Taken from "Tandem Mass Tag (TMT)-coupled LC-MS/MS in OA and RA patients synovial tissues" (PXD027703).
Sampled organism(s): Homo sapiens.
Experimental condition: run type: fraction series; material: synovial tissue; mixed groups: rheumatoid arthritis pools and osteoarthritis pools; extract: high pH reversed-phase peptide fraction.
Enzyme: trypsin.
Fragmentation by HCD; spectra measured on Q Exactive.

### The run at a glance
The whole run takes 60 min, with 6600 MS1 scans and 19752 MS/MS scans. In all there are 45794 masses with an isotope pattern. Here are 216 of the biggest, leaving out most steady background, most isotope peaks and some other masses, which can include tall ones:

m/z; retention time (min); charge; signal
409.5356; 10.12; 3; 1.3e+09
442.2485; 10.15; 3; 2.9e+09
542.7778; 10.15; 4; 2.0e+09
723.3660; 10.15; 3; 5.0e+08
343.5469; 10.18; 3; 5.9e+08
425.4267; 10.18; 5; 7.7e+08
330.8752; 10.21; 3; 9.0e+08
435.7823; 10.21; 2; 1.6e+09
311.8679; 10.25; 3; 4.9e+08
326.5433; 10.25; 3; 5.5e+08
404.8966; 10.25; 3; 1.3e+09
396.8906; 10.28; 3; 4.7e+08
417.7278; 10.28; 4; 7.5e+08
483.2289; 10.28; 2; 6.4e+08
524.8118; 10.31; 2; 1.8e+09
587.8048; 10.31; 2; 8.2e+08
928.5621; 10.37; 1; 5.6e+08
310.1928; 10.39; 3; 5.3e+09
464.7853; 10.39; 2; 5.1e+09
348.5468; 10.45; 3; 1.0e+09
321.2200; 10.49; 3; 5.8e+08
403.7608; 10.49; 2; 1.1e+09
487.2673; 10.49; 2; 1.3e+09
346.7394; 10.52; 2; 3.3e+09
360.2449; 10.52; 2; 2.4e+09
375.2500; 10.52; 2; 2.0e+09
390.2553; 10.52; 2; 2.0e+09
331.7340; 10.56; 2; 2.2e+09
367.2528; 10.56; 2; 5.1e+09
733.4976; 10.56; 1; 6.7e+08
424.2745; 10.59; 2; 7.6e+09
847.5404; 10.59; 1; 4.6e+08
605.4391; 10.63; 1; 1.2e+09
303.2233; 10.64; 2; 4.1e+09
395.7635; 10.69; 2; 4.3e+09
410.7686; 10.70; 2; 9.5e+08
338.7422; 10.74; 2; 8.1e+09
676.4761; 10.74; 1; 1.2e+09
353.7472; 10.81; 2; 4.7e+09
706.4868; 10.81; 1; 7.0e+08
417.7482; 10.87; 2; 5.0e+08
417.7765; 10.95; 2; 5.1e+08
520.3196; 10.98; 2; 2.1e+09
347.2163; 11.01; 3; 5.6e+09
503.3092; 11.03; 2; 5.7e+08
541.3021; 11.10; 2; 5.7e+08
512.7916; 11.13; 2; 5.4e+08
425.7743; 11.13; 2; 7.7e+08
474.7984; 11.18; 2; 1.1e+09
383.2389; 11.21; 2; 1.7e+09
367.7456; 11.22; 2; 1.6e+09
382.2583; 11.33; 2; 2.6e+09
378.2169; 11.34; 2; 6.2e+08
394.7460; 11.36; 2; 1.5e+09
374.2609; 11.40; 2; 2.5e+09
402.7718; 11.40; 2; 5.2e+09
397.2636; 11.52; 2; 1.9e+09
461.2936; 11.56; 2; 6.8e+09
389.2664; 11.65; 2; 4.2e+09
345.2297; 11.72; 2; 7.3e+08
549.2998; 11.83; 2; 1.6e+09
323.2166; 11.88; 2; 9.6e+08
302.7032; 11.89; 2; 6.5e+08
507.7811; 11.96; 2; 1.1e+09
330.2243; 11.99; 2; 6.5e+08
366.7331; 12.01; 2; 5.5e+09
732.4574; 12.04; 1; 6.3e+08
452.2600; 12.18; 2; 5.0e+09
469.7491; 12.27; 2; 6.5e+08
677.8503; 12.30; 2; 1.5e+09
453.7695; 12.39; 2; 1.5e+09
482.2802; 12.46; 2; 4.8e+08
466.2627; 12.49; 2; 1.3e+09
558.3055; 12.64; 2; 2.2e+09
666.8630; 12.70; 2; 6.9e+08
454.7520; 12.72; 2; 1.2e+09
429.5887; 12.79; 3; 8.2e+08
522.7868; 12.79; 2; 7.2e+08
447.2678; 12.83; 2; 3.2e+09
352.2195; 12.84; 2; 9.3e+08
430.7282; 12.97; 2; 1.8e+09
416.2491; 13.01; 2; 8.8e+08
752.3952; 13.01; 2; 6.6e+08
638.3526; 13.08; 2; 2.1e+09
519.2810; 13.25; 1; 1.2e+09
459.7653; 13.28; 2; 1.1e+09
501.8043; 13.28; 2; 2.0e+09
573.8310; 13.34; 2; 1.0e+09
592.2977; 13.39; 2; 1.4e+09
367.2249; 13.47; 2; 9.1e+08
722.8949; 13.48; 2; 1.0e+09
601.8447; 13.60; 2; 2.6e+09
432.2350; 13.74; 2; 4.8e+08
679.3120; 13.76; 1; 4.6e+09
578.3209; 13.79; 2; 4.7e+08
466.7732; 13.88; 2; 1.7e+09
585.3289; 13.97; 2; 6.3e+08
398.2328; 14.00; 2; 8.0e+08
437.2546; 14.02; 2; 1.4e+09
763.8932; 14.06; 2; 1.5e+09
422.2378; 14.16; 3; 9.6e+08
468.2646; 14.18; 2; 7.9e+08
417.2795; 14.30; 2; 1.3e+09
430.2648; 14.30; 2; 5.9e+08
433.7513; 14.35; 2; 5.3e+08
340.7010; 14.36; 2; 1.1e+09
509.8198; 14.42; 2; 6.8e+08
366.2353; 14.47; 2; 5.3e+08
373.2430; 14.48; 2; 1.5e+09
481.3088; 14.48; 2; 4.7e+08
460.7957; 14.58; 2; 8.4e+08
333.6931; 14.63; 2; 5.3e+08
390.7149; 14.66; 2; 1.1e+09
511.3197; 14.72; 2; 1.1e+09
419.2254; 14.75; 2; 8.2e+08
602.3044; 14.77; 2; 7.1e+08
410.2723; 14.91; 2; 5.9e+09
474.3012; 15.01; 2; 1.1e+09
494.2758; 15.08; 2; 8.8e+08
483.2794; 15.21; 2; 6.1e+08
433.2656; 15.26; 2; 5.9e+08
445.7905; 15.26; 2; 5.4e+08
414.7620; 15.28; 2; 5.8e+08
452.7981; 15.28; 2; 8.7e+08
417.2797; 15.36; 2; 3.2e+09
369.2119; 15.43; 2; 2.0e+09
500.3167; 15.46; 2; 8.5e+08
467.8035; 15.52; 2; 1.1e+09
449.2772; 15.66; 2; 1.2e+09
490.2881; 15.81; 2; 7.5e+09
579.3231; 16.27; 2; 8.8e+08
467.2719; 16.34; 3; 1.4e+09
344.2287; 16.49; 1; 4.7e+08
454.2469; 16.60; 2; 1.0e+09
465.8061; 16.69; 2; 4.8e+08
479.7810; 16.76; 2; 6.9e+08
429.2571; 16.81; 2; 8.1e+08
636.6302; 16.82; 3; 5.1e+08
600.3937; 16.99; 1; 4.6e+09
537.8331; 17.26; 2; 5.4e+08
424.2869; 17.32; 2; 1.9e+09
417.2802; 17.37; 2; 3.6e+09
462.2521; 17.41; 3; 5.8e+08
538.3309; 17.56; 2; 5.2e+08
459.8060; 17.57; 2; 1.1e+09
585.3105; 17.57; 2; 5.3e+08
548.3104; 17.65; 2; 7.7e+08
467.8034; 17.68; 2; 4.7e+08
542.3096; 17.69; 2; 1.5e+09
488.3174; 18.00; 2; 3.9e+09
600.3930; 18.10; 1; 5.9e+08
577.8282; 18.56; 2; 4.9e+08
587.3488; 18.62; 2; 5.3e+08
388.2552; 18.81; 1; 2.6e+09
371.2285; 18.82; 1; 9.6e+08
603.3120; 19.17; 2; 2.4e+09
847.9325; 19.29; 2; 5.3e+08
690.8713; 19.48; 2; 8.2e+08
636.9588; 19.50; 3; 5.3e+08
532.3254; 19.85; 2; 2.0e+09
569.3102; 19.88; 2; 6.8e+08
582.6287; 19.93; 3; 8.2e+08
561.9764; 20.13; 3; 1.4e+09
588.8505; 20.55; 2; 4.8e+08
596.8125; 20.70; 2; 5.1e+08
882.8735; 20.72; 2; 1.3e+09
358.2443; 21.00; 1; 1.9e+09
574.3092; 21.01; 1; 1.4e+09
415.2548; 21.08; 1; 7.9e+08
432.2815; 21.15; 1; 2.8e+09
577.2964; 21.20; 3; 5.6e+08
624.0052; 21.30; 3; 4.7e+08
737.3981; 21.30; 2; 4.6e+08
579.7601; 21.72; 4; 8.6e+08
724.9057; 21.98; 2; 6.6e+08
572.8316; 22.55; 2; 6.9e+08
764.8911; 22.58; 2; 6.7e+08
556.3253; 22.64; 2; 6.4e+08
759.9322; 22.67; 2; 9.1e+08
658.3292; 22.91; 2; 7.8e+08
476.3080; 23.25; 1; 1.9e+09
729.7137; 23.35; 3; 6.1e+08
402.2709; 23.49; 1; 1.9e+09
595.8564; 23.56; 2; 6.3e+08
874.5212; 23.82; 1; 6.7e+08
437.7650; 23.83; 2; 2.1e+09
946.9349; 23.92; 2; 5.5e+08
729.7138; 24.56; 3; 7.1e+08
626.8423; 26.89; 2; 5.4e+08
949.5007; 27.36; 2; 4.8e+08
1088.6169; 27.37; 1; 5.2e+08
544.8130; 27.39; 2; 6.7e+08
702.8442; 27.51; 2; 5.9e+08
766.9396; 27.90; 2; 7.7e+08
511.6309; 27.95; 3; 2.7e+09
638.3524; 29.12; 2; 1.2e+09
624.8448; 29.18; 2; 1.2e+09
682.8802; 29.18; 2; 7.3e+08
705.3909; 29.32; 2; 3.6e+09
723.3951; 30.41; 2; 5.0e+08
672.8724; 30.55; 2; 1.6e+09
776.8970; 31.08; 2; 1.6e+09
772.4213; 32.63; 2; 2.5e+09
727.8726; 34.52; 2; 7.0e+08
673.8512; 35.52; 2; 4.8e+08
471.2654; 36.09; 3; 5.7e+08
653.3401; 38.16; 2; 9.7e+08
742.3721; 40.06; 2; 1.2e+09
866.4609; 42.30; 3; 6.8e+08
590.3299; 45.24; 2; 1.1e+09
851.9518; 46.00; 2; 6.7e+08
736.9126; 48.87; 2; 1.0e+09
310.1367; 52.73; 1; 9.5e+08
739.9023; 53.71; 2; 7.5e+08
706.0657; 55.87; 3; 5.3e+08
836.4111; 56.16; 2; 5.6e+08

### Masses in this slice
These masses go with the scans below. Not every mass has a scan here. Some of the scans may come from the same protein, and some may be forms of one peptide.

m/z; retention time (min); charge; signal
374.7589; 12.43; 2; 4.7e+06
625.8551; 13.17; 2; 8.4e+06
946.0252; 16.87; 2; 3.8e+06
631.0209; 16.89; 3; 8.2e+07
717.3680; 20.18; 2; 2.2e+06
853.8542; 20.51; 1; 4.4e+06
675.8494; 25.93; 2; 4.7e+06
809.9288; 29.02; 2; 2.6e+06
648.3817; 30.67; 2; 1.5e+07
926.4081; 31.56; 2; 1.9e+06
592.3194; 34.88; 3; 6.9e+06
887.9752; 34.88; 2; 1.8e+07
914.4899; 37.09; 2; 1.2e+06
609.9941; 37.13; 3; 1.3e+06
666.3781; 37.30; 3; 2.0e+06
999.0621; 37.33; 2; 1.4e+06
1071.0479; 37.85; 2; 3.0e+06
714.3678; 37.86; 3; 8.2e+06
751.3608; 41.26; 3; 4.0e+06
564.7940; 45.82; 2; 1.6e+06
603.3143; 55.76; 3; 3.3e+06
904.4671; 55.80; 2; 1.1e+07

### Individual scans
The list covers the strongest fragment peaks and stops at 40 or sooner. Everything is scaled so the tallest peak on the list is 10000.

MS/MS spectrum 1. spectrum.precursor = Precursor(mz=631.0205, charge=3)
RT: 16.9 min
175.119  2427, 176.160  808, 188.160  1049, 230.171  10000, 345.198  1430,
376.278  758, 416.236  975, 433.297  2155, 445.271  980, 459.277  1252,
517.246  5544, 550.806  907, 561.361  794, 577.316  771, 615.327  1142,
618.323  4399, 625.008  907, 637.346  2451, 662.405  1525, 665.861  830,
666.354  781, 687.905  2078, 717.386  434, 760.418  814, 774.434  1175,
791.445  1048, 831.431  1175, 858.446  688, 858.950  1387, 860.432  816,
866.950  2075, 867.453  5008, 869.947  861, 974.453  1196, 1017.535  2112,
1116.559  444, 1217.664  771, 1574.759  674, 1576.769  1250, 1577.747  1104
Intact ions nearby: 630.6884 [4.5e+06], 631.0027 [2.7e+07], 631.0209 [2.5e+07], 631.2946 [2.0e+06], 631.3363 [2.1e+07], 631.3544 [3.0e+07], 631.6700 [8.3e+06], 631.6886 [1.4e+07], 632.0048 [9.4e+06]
Ranking:
#1 [TMT6plex]-DGDK[TMT6plex]PEETQGK[TMT6plex] (prob. 0.99)
Source protein: Neutral alpha-glucosidase AB (GANAB, Q14697)
Fragment assignments:
ion	m/z
tag ion	230.171
b3	517.246
y2	433.297
y7	1017.535
y8^2	687.905
y4	662.405
b1	345.198
y5-NH3	774.434
b7^2	615.327
y5	791.445
b6^2	550.806
parent-H2O^3	625.008
b8^2	665.861
y3	561.361
y1	376.278

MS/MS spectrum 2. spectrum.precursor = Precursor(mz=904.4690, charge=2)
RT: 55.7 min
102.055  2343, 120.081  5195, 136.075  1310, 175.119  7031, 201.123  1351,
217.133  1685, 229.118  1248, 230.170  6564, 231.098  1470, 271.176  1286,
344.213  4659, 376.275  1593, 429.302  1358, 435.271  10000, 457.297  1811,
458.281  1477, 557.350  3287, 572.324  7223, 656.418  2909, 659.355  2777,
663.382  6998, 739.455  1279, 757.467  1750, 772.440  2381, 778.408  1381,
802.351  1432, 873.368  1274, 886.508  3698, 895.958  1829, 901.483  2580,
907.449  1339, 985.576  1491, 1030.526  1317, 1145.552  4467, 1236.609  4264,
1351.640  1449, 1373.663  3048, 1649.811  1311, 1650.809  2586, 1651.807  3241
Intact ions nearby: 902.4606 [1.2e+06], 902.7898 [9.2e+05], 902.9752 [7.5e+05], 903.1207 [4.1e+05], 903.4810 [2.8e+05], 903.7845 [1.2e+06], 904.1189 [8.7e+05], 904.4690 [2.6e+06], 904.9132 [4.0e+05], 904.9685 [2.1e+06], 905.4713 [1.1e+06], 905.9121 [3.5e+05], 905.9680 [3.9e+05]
Ranking:
#1 [TMT6plex]-NLDSLEEDLDFLR (prob. 0.99)
Source protein: Prefoldin subunit 3 (VBP1, P61758)
Fragment assignments:
ion	m/z
y3	435.271
b3	572.324
y1	175.119
y5	663.382
tag ion	230.170
immonium F	120.081
b1	344.213
b8	1145.552
y10	1236.609
b10	1373.663
b4	659.355
b6	901.483
b5	772.440
immonium E	102.055
parent-NH3^2	895.958
b2	457.297
y11	1351.640
y6	778.408
a2	429.302
internal SL	201.123
y7	907.449
b7	1030.526
y2-NH3	271.176
internal LD	229.118

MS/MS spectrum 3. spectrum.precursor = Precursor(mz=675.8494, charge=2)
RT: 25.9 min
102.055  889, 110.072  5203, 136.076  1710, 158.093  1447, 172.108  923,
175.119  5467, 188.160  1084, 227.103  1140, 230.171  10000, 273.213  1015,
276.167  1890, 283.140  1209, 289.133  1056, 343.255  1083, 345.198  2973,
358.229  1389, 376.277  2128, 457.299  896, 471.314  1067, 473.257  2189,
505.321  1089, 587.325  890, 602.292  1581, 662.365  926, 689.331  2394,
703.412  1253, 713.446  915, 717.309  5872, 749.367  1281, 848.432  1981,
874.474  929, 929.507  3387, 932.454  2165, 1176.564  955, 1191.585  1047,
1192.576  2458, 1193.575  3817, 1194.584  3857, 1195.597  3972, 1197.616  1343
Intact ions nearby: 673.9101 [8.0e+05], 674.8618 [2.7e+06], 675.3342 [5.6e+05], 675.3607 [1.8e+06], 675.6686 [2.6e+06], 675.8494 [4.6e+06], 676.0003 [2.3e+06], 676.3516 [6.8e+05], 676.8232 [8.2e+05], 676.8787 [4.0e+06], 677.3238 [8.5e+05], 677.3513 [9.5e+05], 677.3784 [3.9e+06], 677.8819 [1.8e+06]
Ranking:
#1 [TMT6plex]-SGEGEVSGLMR (prob. 0.90)
Source protein: Transcription intermediary factor 1-beta (TRIM28, Q13263)
Fragment assignments:
ion	m/z
tag ion	230.171
y1	175.119
b5	689.331
b8	932.454
y8	848.432
y1-NH3	158.093
y2-NH3	289.133
y6	662.365
immonium E	102.055

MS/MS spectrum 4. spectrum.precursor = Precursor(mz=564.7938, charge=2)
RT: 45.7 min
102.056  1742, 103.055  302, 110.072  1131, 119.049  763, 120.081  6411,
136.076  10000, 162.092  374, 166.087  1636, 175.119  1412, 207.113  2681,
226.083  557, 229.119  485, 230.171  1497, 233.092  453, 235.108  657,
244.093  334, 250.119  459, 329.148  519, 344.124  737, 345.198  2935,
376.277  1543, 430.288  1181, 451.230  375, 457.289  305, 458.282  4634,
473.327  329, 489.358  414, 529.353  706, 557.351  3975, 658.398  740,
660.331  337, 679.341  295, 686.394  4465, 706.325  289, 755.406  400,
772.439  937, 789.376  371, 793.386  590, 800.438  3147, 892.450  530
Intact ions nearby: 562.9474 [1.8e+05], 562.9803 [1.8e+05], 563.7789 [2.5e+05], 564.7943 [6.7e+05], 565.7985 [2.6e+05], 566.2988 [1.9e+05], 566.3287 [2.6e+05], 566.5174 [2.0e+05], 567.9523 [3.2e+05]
Ranking:
#1 [TMT6plex]-DIVENYF (prob. 0.98)
Source protein: Transcription intermediary factor 1-beta (TRIM28, Q13263)
Fragment assignments:
ion	m/z
immonium Y	136.076
immonium F	120.081
b2	458.282
b4	686.394
b3	557.351
b5	800.438
b1	345.198
immonium E	102.056
y1	166.087
tag ion	230.171
a2	430.288
a5	772.439
a4	658.398
a3	529.353
internal EN-H2O	226.083
y2	329.148
internal VE	229.119
internal EN	244.093

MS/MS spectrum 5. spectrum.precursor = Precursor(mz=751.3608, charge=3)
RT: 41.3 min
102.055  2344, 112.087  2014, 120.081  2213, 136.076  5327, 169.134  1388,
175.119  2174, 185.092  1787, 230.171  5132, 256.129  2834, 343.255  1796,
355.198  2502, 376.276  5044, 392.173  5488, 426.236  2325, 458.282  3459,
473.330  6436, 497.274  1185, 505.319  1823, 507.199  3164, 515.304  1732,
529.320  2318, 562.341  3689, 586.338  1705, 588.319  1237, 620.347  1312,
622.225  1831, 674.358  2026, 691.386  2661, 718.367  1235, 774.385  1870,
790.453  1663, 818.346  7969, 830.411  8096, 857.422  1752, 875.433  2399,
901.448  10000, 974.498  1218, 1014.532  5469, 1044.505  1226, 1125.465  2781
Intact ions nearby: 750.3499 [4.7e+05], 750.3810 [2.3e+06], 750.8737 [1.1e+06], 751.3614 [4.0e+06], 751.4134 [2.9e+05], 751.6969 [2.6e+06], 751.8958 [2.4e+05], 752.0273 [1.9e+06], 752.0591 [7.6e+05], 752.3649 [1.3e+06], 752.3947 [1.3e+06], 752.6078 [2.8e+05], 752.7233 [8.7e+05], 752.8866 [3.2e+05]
Ranking:
#1 [TMT6plex]-LDQEDALLGSYPVDDGC[Carbamidomethyl]R (prob. 0.99)
Source protein: Tubulin-folding cofactor B (TBCB, Q99426)
Fragment assignments:
ion	m/z
b6	901.448
b5	830.411
y7	818.346
y3	392.173
b7	1014.532
immonium Y	136.076
tag ion	230.171
b2	458.282
y4	507.199
y10	1125.465
immonium E	102.055
y1	175.119
immonium R-NH3	112.087
y5	622.225
b1	343.255
b3	586.338

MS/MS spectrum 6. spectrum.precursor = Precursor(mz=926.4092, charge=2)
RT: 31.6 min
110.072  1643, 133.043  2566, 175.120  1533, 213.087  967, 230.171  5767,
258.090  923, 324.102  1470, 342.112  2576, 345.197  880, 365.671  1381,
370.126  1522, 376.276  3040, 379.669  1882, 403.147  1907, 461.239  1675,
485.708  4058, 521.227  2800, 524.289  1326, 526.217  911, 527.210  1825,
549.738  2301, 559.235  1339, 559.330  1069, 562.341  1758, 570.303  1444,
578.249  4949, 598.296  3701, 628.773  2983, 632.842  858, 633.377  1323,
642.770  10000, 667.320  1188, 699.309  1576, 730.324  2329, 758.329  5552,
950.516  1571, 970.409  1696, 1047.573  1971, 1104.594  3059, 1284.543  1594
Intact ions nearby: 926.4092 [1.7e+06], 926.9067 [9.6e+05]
Ranking:
#1 [TMT6plex]-AC[Carbamidomethyl]HC[Carbamidomethyl]PDAGGELIC[Carbamidomethyl]Y (prob. 0.99)
Source protein: Fibulin-2 (FBLN2, P98095)
Fragment assignments:
ion	m/z
b10^2	642.770
tag ion	230.171
b4	758.329
b9^2	578.249
b3	598.296
b7^2	521.227
y2	342.112
immonium C(cam)	133.043
b8^2	549.738
internal PDAGGE	527.210
b6	970.409
b2	461.239
immonium H	110.072
b10	1284.543
b11^2	699.309
y2-H2O	324.102
a3	570.303
internal PD	213.087
internal C[Carbamidomethyl]P	258.090

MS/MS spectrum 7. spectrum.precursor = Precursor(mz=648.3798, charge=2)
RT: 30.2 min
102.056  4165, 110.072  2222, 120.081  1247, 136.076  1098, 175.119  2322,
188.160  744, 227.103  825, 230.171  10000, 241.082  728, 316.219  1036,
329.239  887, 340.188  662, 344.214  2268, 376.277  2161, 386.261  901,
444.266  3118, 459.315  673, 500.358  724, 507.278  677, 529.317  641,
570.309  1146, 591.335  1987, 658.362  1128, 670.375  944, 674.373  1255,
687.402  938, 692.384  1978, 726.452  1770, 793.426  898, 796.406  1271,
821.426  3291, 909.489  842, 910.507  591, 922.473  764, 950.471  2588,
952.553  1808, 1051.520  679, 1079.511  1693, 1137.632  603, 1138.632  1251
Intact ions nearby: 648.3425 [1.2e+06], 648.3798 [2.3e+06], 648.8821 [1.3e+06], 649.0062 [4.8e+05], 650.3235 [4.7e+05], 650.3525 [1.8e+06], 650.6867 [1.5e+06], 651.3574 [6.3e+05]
Ranking:
#1 [TMT6plex]-NPEPELLVR (prob. 0.99)
Source protein: Neutral alpha-glucosidase AB (GANAB, Q14697)
Fragment assignments:
ion	m/z
tag ion	230.171
immonium E	102.056
y1	175.119
b1	344.214
y8	952.553
y6	726.452
b5	796.406
b3	570.309
a1	316.219
b6	909.489
y4	500.358
internal PEL	340.188

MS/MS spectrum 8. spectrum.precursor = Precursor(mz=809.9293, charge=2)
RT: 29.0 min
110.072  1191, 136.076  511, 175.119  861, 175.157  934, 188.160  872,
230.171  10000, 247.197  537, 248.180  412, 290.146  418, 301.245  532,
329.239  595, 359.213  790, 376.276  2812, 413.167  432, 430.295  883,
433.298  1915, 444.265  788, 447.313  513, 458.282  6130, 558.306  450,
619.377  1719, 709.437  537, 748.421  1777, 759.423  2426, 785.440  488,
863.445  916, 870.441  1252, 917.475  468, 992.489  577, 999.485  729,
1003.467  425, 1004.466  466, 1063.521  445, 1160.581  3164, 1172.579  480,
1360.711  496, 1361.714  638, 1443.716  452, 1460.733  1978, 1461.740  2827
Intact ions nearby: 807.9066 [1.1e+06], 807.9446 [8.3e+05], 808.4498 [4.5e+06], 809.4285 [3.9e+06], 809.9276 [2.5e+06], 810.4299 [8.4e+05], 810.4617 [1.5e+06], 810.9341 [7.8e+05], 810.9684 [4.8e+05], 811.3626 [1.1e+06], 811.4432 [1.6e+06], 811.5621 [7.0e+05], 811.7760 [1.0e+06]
Ranking: none found

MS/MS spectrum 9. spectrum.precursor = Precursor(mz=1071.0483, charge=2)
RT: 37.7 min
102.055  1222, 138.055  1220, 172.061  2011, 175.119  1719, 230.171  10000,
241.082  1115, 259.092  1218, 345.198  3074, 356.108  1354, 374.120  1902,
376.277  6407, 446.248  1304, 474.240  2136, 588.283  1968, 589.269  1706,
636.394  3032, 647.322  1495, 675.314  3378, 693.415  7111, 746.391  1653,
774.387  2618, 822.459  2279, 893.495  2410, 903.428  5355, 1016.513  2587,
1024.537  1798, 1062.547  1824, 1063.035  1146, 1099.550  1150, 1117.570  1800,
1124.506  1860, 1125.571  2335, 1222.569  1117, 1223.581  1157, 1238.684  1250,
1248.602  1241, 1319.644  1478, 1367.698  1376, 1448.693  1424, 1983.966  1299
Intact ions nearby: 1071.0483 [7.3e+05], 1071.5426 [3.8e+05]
Ranking:
#1 [TMT6plex]-DENSVELTMAEGPYK[TMT6plex] (prob. 0.99)
Source protein: Neutral alpha-glucosidase AB (GANAB, Q14697)
Fragment assignments:
ion	m/z
tag ion	230.171
y4	693.415
y1	376.277
b6	903.428
b4	675.314
b1	345.198
y3	636.394
b5	774.387
b7	1016.513
y6	893.495
y5	822.459
b2	474.240
b3	588.283
b8	1117.570
y7	1024.537
a5	746.391
a4	647.322
b10	1319.644
b11	1448.693
y10	1367.698
a2	446.248
b9	1248.602
immonium E	102.055
b8-H2O	1099.550

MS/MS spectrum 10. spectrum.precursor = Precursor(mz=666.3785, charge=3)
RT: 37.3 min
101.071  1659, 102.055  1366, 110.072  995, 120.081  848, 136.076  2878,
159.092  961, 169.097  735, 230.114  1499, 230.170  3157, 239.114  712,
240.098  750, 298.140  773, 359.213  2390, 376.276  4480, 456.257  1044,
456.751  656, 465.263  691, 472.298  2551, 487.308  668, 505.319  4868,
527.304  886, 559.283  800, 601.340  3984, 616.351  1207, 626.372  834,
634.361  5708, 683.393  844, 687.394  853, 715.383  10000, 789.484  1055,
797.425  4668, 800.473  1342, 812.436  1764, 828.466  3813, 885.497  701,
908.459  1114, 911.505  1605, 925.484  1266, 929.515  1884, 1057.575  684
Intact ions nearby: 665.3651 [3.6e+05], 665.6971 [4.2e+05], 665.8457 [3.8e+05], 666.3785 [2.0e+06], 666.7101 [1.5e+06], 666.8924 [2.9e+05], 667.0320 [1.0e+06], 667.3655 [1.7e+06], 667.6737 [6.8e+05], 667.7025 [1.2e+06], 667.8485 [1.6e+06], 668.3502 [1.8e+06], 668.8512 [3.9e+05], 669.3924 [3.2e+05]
Ranking:
#1 [TMT6plex]-EPAVGEPAEVTTTVLVR (prob. 0.90)
Source protein: Intercellular adhesion molecule 1 (ICAM1, P05362)
Fragment assignments:
ion	m/z
tag ion	230.170
b1	359.213
b6	812.436
immonium E	102.055
y7	789.484
b3	527.304
b5	683.393
b4	626.372

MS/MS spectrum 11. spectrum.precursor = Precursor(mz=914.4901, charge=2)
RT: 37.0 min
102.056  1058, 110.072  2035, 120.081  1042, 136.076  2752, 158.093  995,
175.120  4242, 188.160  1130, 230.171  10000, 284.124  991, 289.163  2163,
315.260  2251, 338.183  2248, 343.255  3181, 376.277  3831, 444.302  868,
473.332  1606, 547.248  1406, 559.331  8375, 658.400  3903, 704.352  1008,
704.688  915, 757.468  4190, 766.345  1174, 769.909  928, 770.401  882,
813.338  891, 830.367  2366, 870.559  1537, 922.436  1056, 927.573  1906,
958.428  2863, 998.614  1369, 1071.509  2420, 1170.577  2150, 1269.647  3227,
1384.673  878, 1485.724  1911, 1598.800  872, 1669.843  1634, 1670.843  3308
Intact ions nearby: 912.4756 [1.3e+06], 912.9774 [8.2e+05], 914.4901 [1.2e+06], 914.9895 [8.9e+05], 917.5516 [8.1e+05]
Ranking:
#1 [TMT6plex]-LTDVVIGAPGEEENR (prob. 0.99)
Source protein: Integrin alpha-X (ITGAX, P20702)
Fragment assignments:
ion	m/z
tag ion	230.171
b3	559.331
y1	175.120
b5	757.468
b4	658.400
y12	1269.647
b1	343.255
y9	958.428
y10	1071.509
y7	830.367
a1	315.260
y2	289.163
y11	1170.577
y14	1485.724
b7	927.573
b6	870.559
y4	547.248
b8	998.614
immonium E	102.056
y1-NH3	158.093
internal PGE	284.124
y7-NH3	813.338
y13	1384.673
b2	444.302

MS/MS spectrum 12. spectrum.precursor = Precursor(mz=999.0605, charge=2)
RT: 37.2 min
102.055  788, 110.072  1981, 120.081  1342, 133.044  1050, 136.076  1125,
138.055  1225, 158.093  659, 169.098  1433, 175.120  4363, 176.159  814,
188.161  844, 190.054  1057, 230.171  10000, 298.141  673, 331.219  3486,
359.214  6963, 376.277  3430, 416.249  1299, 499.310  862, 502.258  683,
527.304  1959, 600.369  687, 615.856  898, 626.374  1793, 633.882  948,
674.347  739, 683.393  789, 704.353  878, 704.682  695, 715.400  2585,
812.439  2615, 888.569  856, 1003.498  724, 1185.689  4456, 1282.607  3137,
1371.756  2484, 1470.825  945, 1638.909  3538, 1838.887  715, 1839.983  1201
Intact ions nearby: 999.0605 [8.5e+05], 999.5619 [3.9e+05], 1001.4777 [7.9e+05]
Same neutral mass as scan 10, in a different charge state and at about the same time. Shared peaks include scan 10's b1, b3, b4, b5 and b6.
Ranking:
#1 [TMT6plex]-EPAVGEPAEVTTTVLVR (prob. 0.90)
Source protein: Intercellular adhesion molecule 1 (ICAM1, P05362)
Fragment assignments:
ion	m/z
tag ion	230.171
b1	359.214
y11	1185.689
y1	175.120
y16	1638.909
a1	331.219
b6	812.439
y13	1371.756
b3	527.304
b4	626.374
internal PA	169.098
y14	1470.825
a3	499.310
b5	683.393
immonium E	102.055
internal EPA	298.141
y1-NH3	158.093

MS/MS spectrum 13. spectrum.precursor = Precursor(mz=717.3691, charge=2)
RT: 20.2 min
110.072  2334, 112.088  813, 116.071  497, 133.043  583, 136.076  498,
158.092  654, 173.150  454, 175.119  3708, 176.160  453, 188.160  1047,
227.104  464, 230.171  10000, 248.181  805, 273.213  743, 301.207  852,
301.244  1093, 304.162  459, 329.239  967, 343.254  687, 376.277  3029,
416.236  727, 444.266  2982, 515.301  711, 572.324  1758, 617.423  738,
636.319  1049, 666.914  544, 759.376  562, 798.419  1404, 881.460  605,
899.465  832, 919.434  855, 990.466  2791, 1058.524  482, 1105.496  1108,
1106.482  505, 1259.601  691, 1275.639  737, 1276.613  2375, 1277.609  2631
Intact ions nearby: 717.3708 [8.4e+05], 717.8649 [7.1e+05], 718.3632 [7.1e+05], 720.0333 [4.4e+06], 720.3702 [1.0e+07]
Ranking:
#1 [TMT6plex]-VDAGPETMTQR (prob. 0.99)
Source protein: Adenylate kinase isoenzyme 1 (AK1, P00568)
Fragment assignments:
ion	m/z
tag ion	230.171
y1	175.119
b2	444.266
y9	990.466
b4	572.324
b6	798.419
y10	1105.496
a1	301.244
y5	636.319
b1	329.239
y8	919.434
b7	899.465
immonium R-NH3	112.088
b3	515.301
y1-NH3	158.092
b7-H2O	881.460

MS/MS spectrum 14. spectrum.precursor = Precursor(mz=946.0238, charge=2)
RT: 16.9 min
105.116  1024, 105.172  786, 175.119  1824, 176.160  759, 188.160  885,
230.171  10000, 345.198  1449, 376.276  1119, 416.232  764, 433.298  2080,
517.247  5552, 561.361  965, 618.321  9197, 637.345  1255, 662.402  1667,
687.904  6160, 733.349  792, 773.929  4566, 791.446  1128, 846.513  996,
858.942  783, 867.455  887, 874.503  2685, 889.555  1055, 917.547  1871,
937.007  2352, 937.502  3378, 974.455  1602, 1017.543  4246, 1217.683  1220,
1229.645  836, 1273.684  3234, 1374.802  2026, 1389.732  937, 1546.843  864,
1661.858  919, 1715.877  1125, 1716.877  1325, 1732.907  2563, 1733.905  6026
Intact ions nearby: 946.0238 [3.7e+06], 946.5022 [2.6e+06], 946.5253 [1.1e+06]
The same neutral mass as scan 1, in a different charge state and at about the same time. Recurring here: that scan's b3, y1, y2, y3, y4, y5, y7 and y8^2.
Ranking:
#1 [TMT6plex]-DGDK[TMT6plex]PEETQGK[TMT6plex] (prob. 0.99)
Source protein: Neutral alpha-glucosidase AB (GANAB, Q14697)
Fragment assignments:
ion	m/z
tag ion	230.171
y8^2	687.904
b3	517.247
y10^2	773.929
y7	1017.543
parent-NH3^2	937.502
b4	874.503
y2	433.298
y8	1374.802
y4	662.402
b1	345.198
y5	791.446
y1	376.276
a4	846.513
y3	561.361
y10	1546.843
b7	1229.645

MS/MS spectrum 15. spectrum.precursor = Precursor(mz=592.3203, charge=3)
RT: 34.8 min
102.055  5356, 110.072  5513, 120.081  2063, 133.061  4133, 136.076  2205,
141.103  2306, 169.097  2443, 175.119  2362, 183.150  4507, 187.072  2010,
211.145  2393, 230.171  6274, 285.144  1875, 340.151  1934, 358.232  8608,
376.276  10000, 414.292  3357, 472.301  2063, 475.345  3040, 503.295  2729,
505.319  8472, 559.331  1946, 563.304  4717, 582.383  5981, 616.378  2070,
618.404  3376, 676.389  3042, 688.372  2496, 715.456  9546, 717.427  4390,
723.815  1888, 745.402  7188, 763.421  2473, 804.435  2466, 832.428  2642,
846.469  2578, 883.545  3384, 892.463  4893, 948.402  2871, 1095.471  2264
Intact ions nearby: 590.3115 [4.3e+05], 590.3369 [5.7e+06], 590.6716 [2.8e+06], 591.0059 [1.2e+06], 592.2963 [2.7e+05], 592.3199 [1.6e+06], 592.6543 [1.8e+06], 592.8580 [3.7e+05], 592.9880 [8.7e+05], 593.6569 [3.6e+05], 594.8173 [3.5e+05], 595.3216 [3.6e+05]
Ranking:
#1 [TMT6plex]-LESEGSPETLTNLR (prob. 0.99)
Source protein: Very-long-chain (3R)-3-hydroxyacyl-CoA dehydratase 3 (HACD3, Q9P035)
Fragment assignments:
ion	m/z
b5	745.402
tag ion	230.171
immonium E	102.055
y6	717.427
y4	503.295
b6	832.428
y7	846.469
b4	688.372
a6	804.435
y1	175.119
y5	616.378
b2	472.301
b3	559.331

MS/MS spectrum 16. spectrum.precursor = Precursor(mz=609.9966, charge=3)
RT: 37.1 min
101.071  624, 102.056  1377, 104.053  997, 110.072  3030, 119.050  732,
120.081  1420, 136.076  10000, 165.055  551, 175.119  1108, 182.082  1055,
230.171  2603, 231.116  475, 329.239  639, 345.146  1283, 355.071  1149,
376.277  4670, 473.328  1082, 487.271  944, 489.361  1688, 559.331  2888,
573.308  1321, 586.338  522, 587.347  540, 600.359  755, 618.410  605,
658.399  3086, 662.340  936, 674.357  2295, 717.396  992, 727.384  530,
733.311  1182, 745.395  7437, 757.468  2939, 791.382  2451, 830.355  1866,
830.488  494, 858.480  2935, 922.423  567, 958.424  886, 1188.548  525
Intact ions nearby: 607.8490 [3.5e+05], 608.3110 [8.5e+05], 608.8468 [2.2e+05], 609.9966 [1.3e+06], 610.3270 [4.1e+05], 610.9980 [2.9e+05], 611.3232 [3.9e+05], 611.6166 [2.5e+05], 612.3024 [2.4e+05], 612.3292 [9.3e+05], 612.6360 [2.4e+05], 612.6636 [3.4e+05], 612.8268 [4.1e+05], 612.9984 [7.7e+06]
The same neutral mass as scan 11, in a different charge state and at about the same time. The peaks in common include scan 11's b3, b4, b5, y1 and y9.
Ranking:
#1 [TMT6plex]-LTDVVIGAPGEEENR (prob. 0.99)
Source protein: Integrin alpha-X (ITGAX, P20702)
Fragment assignments:
ion	m/z
b4	658.399
b5	757.468
b3	559.331
tag ion	230.171
immonium E	102.056
y6	733.311
y1	175.119
y9	958.424

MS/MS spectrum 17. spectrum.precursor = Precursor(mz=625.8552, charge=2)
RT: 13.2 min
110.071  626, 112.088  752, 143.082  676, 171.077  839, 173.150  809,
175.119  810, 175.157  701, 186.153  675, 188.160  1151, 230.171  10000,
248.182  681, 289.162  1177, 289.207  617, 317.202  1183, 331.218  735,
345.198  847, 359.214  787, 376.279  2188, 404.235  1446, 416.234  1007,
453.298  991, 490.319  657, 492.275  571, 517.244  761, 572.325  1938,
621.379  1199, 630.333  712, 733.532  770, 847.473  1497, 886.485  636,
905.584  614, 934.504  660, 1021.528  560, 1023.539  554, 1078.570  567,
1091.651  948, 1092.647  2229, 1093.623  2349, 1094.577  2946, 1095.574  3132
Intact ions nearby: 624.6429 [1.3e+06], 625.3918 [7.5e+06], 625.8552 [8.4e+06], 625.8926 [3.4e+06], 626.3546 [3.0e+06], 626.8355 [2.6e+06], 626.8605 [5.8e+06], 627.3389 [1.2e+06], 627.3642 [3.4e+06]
Ranking:
#1 [TMT6plex]-SSPEGSTK[TMT6plex] (prob. 0.98)
Source protein: Fibulin-2 (FBLN2, P98095)
Fragment assignments:
ion	m/z
tag ion	230.171
y1	376.279
y6	847.473
b2	404.235
y4	621.379
b1	317.202
b4	630.333
y7	934.504
a1	289.207

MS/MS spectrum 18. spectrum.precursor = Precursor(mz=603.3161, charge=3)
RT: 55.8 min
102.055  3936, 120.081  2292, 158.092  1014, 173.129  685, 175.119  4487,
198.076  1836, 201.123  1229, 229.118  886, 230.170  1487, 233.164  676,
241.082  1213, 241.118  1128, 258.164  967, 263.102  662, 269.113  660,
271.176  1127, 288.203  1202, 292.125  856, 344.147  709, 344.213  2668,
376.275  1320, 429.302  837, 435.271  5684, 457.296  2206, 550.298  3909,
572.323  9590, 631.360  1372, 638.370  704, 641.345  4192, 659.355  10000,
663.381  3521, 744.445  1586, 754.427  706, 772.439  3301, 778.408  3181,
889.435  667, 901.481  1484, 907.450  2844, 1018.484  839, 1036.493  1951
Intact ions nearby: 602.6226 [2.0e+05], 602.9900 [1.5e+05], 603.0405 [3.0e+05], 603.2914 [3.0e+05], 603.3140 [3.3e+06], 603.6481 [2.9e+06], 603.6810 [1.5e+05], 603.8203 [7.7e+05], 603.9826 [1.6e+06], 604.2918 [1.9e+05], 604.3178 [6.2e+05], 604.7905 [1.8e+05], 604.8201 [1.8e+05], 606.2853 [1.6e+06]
Same neutral mass as scan 2, in a different charge state and at about the same time. The peaks in common include that scan's b4, b5, b6, y1, y3, y5, y6 and y7.
Ranking:
#1 [TMT6plex]-NLDSLEEDLDFLR (prob. 0.99)
Source protein: Prefoldin subunit 3 (VBP1, P61758)
Fragment assignments:
ion	m/z
b4	659.355
b3	572.323
y3	435.271
y1	175.119
b4-H2O	641.345
immonium E	102.055
y4	550.298
y5	663.381
b5	772.439
y6	778.408
y7	907.450
b1	344.213
immonium F	120.081
b2	457.296
y8	1036.493
a5	744.445
tag ion	230.170
b6	901.481
a4	631.360
internal SL	201.123
y2	288.203
y2-NH3	271.176
y1-NH3	158.092
internal LD	229.118
y8-H2O	1018.484
a2	429.302
internal DLD	344.147
b5-H2O	754.427
internal SL-CO	173.129
y7-H2O	889.435
internal DF	263.102

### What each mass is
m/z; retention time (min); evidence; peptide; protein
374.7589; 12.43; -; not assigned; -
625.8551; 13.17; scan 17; [TMT6plex]-SSPEGSTK[TMT6plex]; FBLN2
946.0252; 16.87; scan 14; [TMT6plex]-DGDK[TMT6plex]PEETQGK[TMT6plex]; GANAB
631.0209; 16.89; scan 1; [TMT6plex]-DGDK[TMT6plex]PEETQGK[TMT6plex]; GANAB
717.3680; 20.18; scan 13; [TMT6plex]-VDAGPETMTQR; AK1
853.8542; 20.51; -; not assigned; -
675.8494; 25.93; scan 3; [TMT6plex]-SGEGEVSGLMR; TRIM28
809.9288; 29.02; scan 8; not assigned; -
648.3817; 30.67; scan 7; [TMT6plex]-NPEPELLVR; GANAB
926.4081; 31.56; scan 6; [TMT6plex]-AC[Carbamidomethyl]HC[Carbamidomethyl]PDAGGELIC[Carbamidomethyl]Y; FBLN2
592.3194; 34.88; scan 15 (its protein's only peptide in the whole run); [TMT6plex]-LESEGSPETLTNLR; HACD3 (rests on one peptide)
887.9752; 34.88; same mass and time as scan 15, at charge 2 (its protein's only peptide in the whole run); [TMT6plex]-LESEGSPETLTNLR; HACD3 (rests on one peptide)
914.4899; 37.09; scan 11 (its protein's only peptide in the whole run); [TMT6plex]-LTDVVIGAPGEEENR; ITGAX (rests on one peptide)
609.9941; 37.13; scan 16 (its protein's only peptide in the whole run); [TMT6plex]-LTDVVIGAPGEEENR; ITGAX (rests on one peptide)
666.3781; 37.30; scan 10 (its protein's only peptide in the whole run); [TMT6plex]-EPAVGEPAEVTTTVLVR; ICAM1 (rests on one peptide)
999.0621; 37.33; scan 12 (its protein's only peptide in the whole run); [TMT6plex]-EPAVGEPAEVTTTVLVR; ICAM1 (rests on one peptide)
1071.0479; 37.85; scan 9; [TMT6plex]-DENSVELTMAEGPYK[TMT6plex]; GANAB
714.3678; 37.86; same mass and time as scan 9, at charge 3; [TMT6plex]-DENSVELTMAEGPYK[TMT6plex]; GANAB
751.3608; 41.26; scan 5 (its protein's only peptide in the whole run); [TMT6plex]-LDQEDALLGSYPVDDGC[Carbamidomethyl]R; TBCB (rests on one peptide)
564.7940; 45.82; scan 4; [TMT6plex]-DIVENYF; TRIM28
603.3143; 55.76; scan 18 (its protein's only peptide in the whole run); [TMT6plex]-NLDSLEEDLDFLR; VBP1 (rests on one peptide)
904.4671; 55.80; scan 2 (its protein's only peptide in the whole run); [TMT6plex]-NLDSLEEDLDFLR; VBP1 (rests on one peptide)

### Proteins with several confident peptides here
- Scans 1, 7, 9 and 14: 3 peptides of Neutral alpha-glucosidase AB (GANAB, Q14697). These scans cover residues 134-148, 207-217 and 654-662 of its 944 residues.
- Scans 3 and 4: 2 peptides of Transcription intermediary factor 1-beta (TRIM28, Q13263). These scans cover residues 128-134 and 473-483 of its 835 residues.
- Scans 6 and 17: 2 peptides of Fibulin-2 (FBLN2, P98095). These scans cover residues 159-172 and 432-439 of its 1184 residues.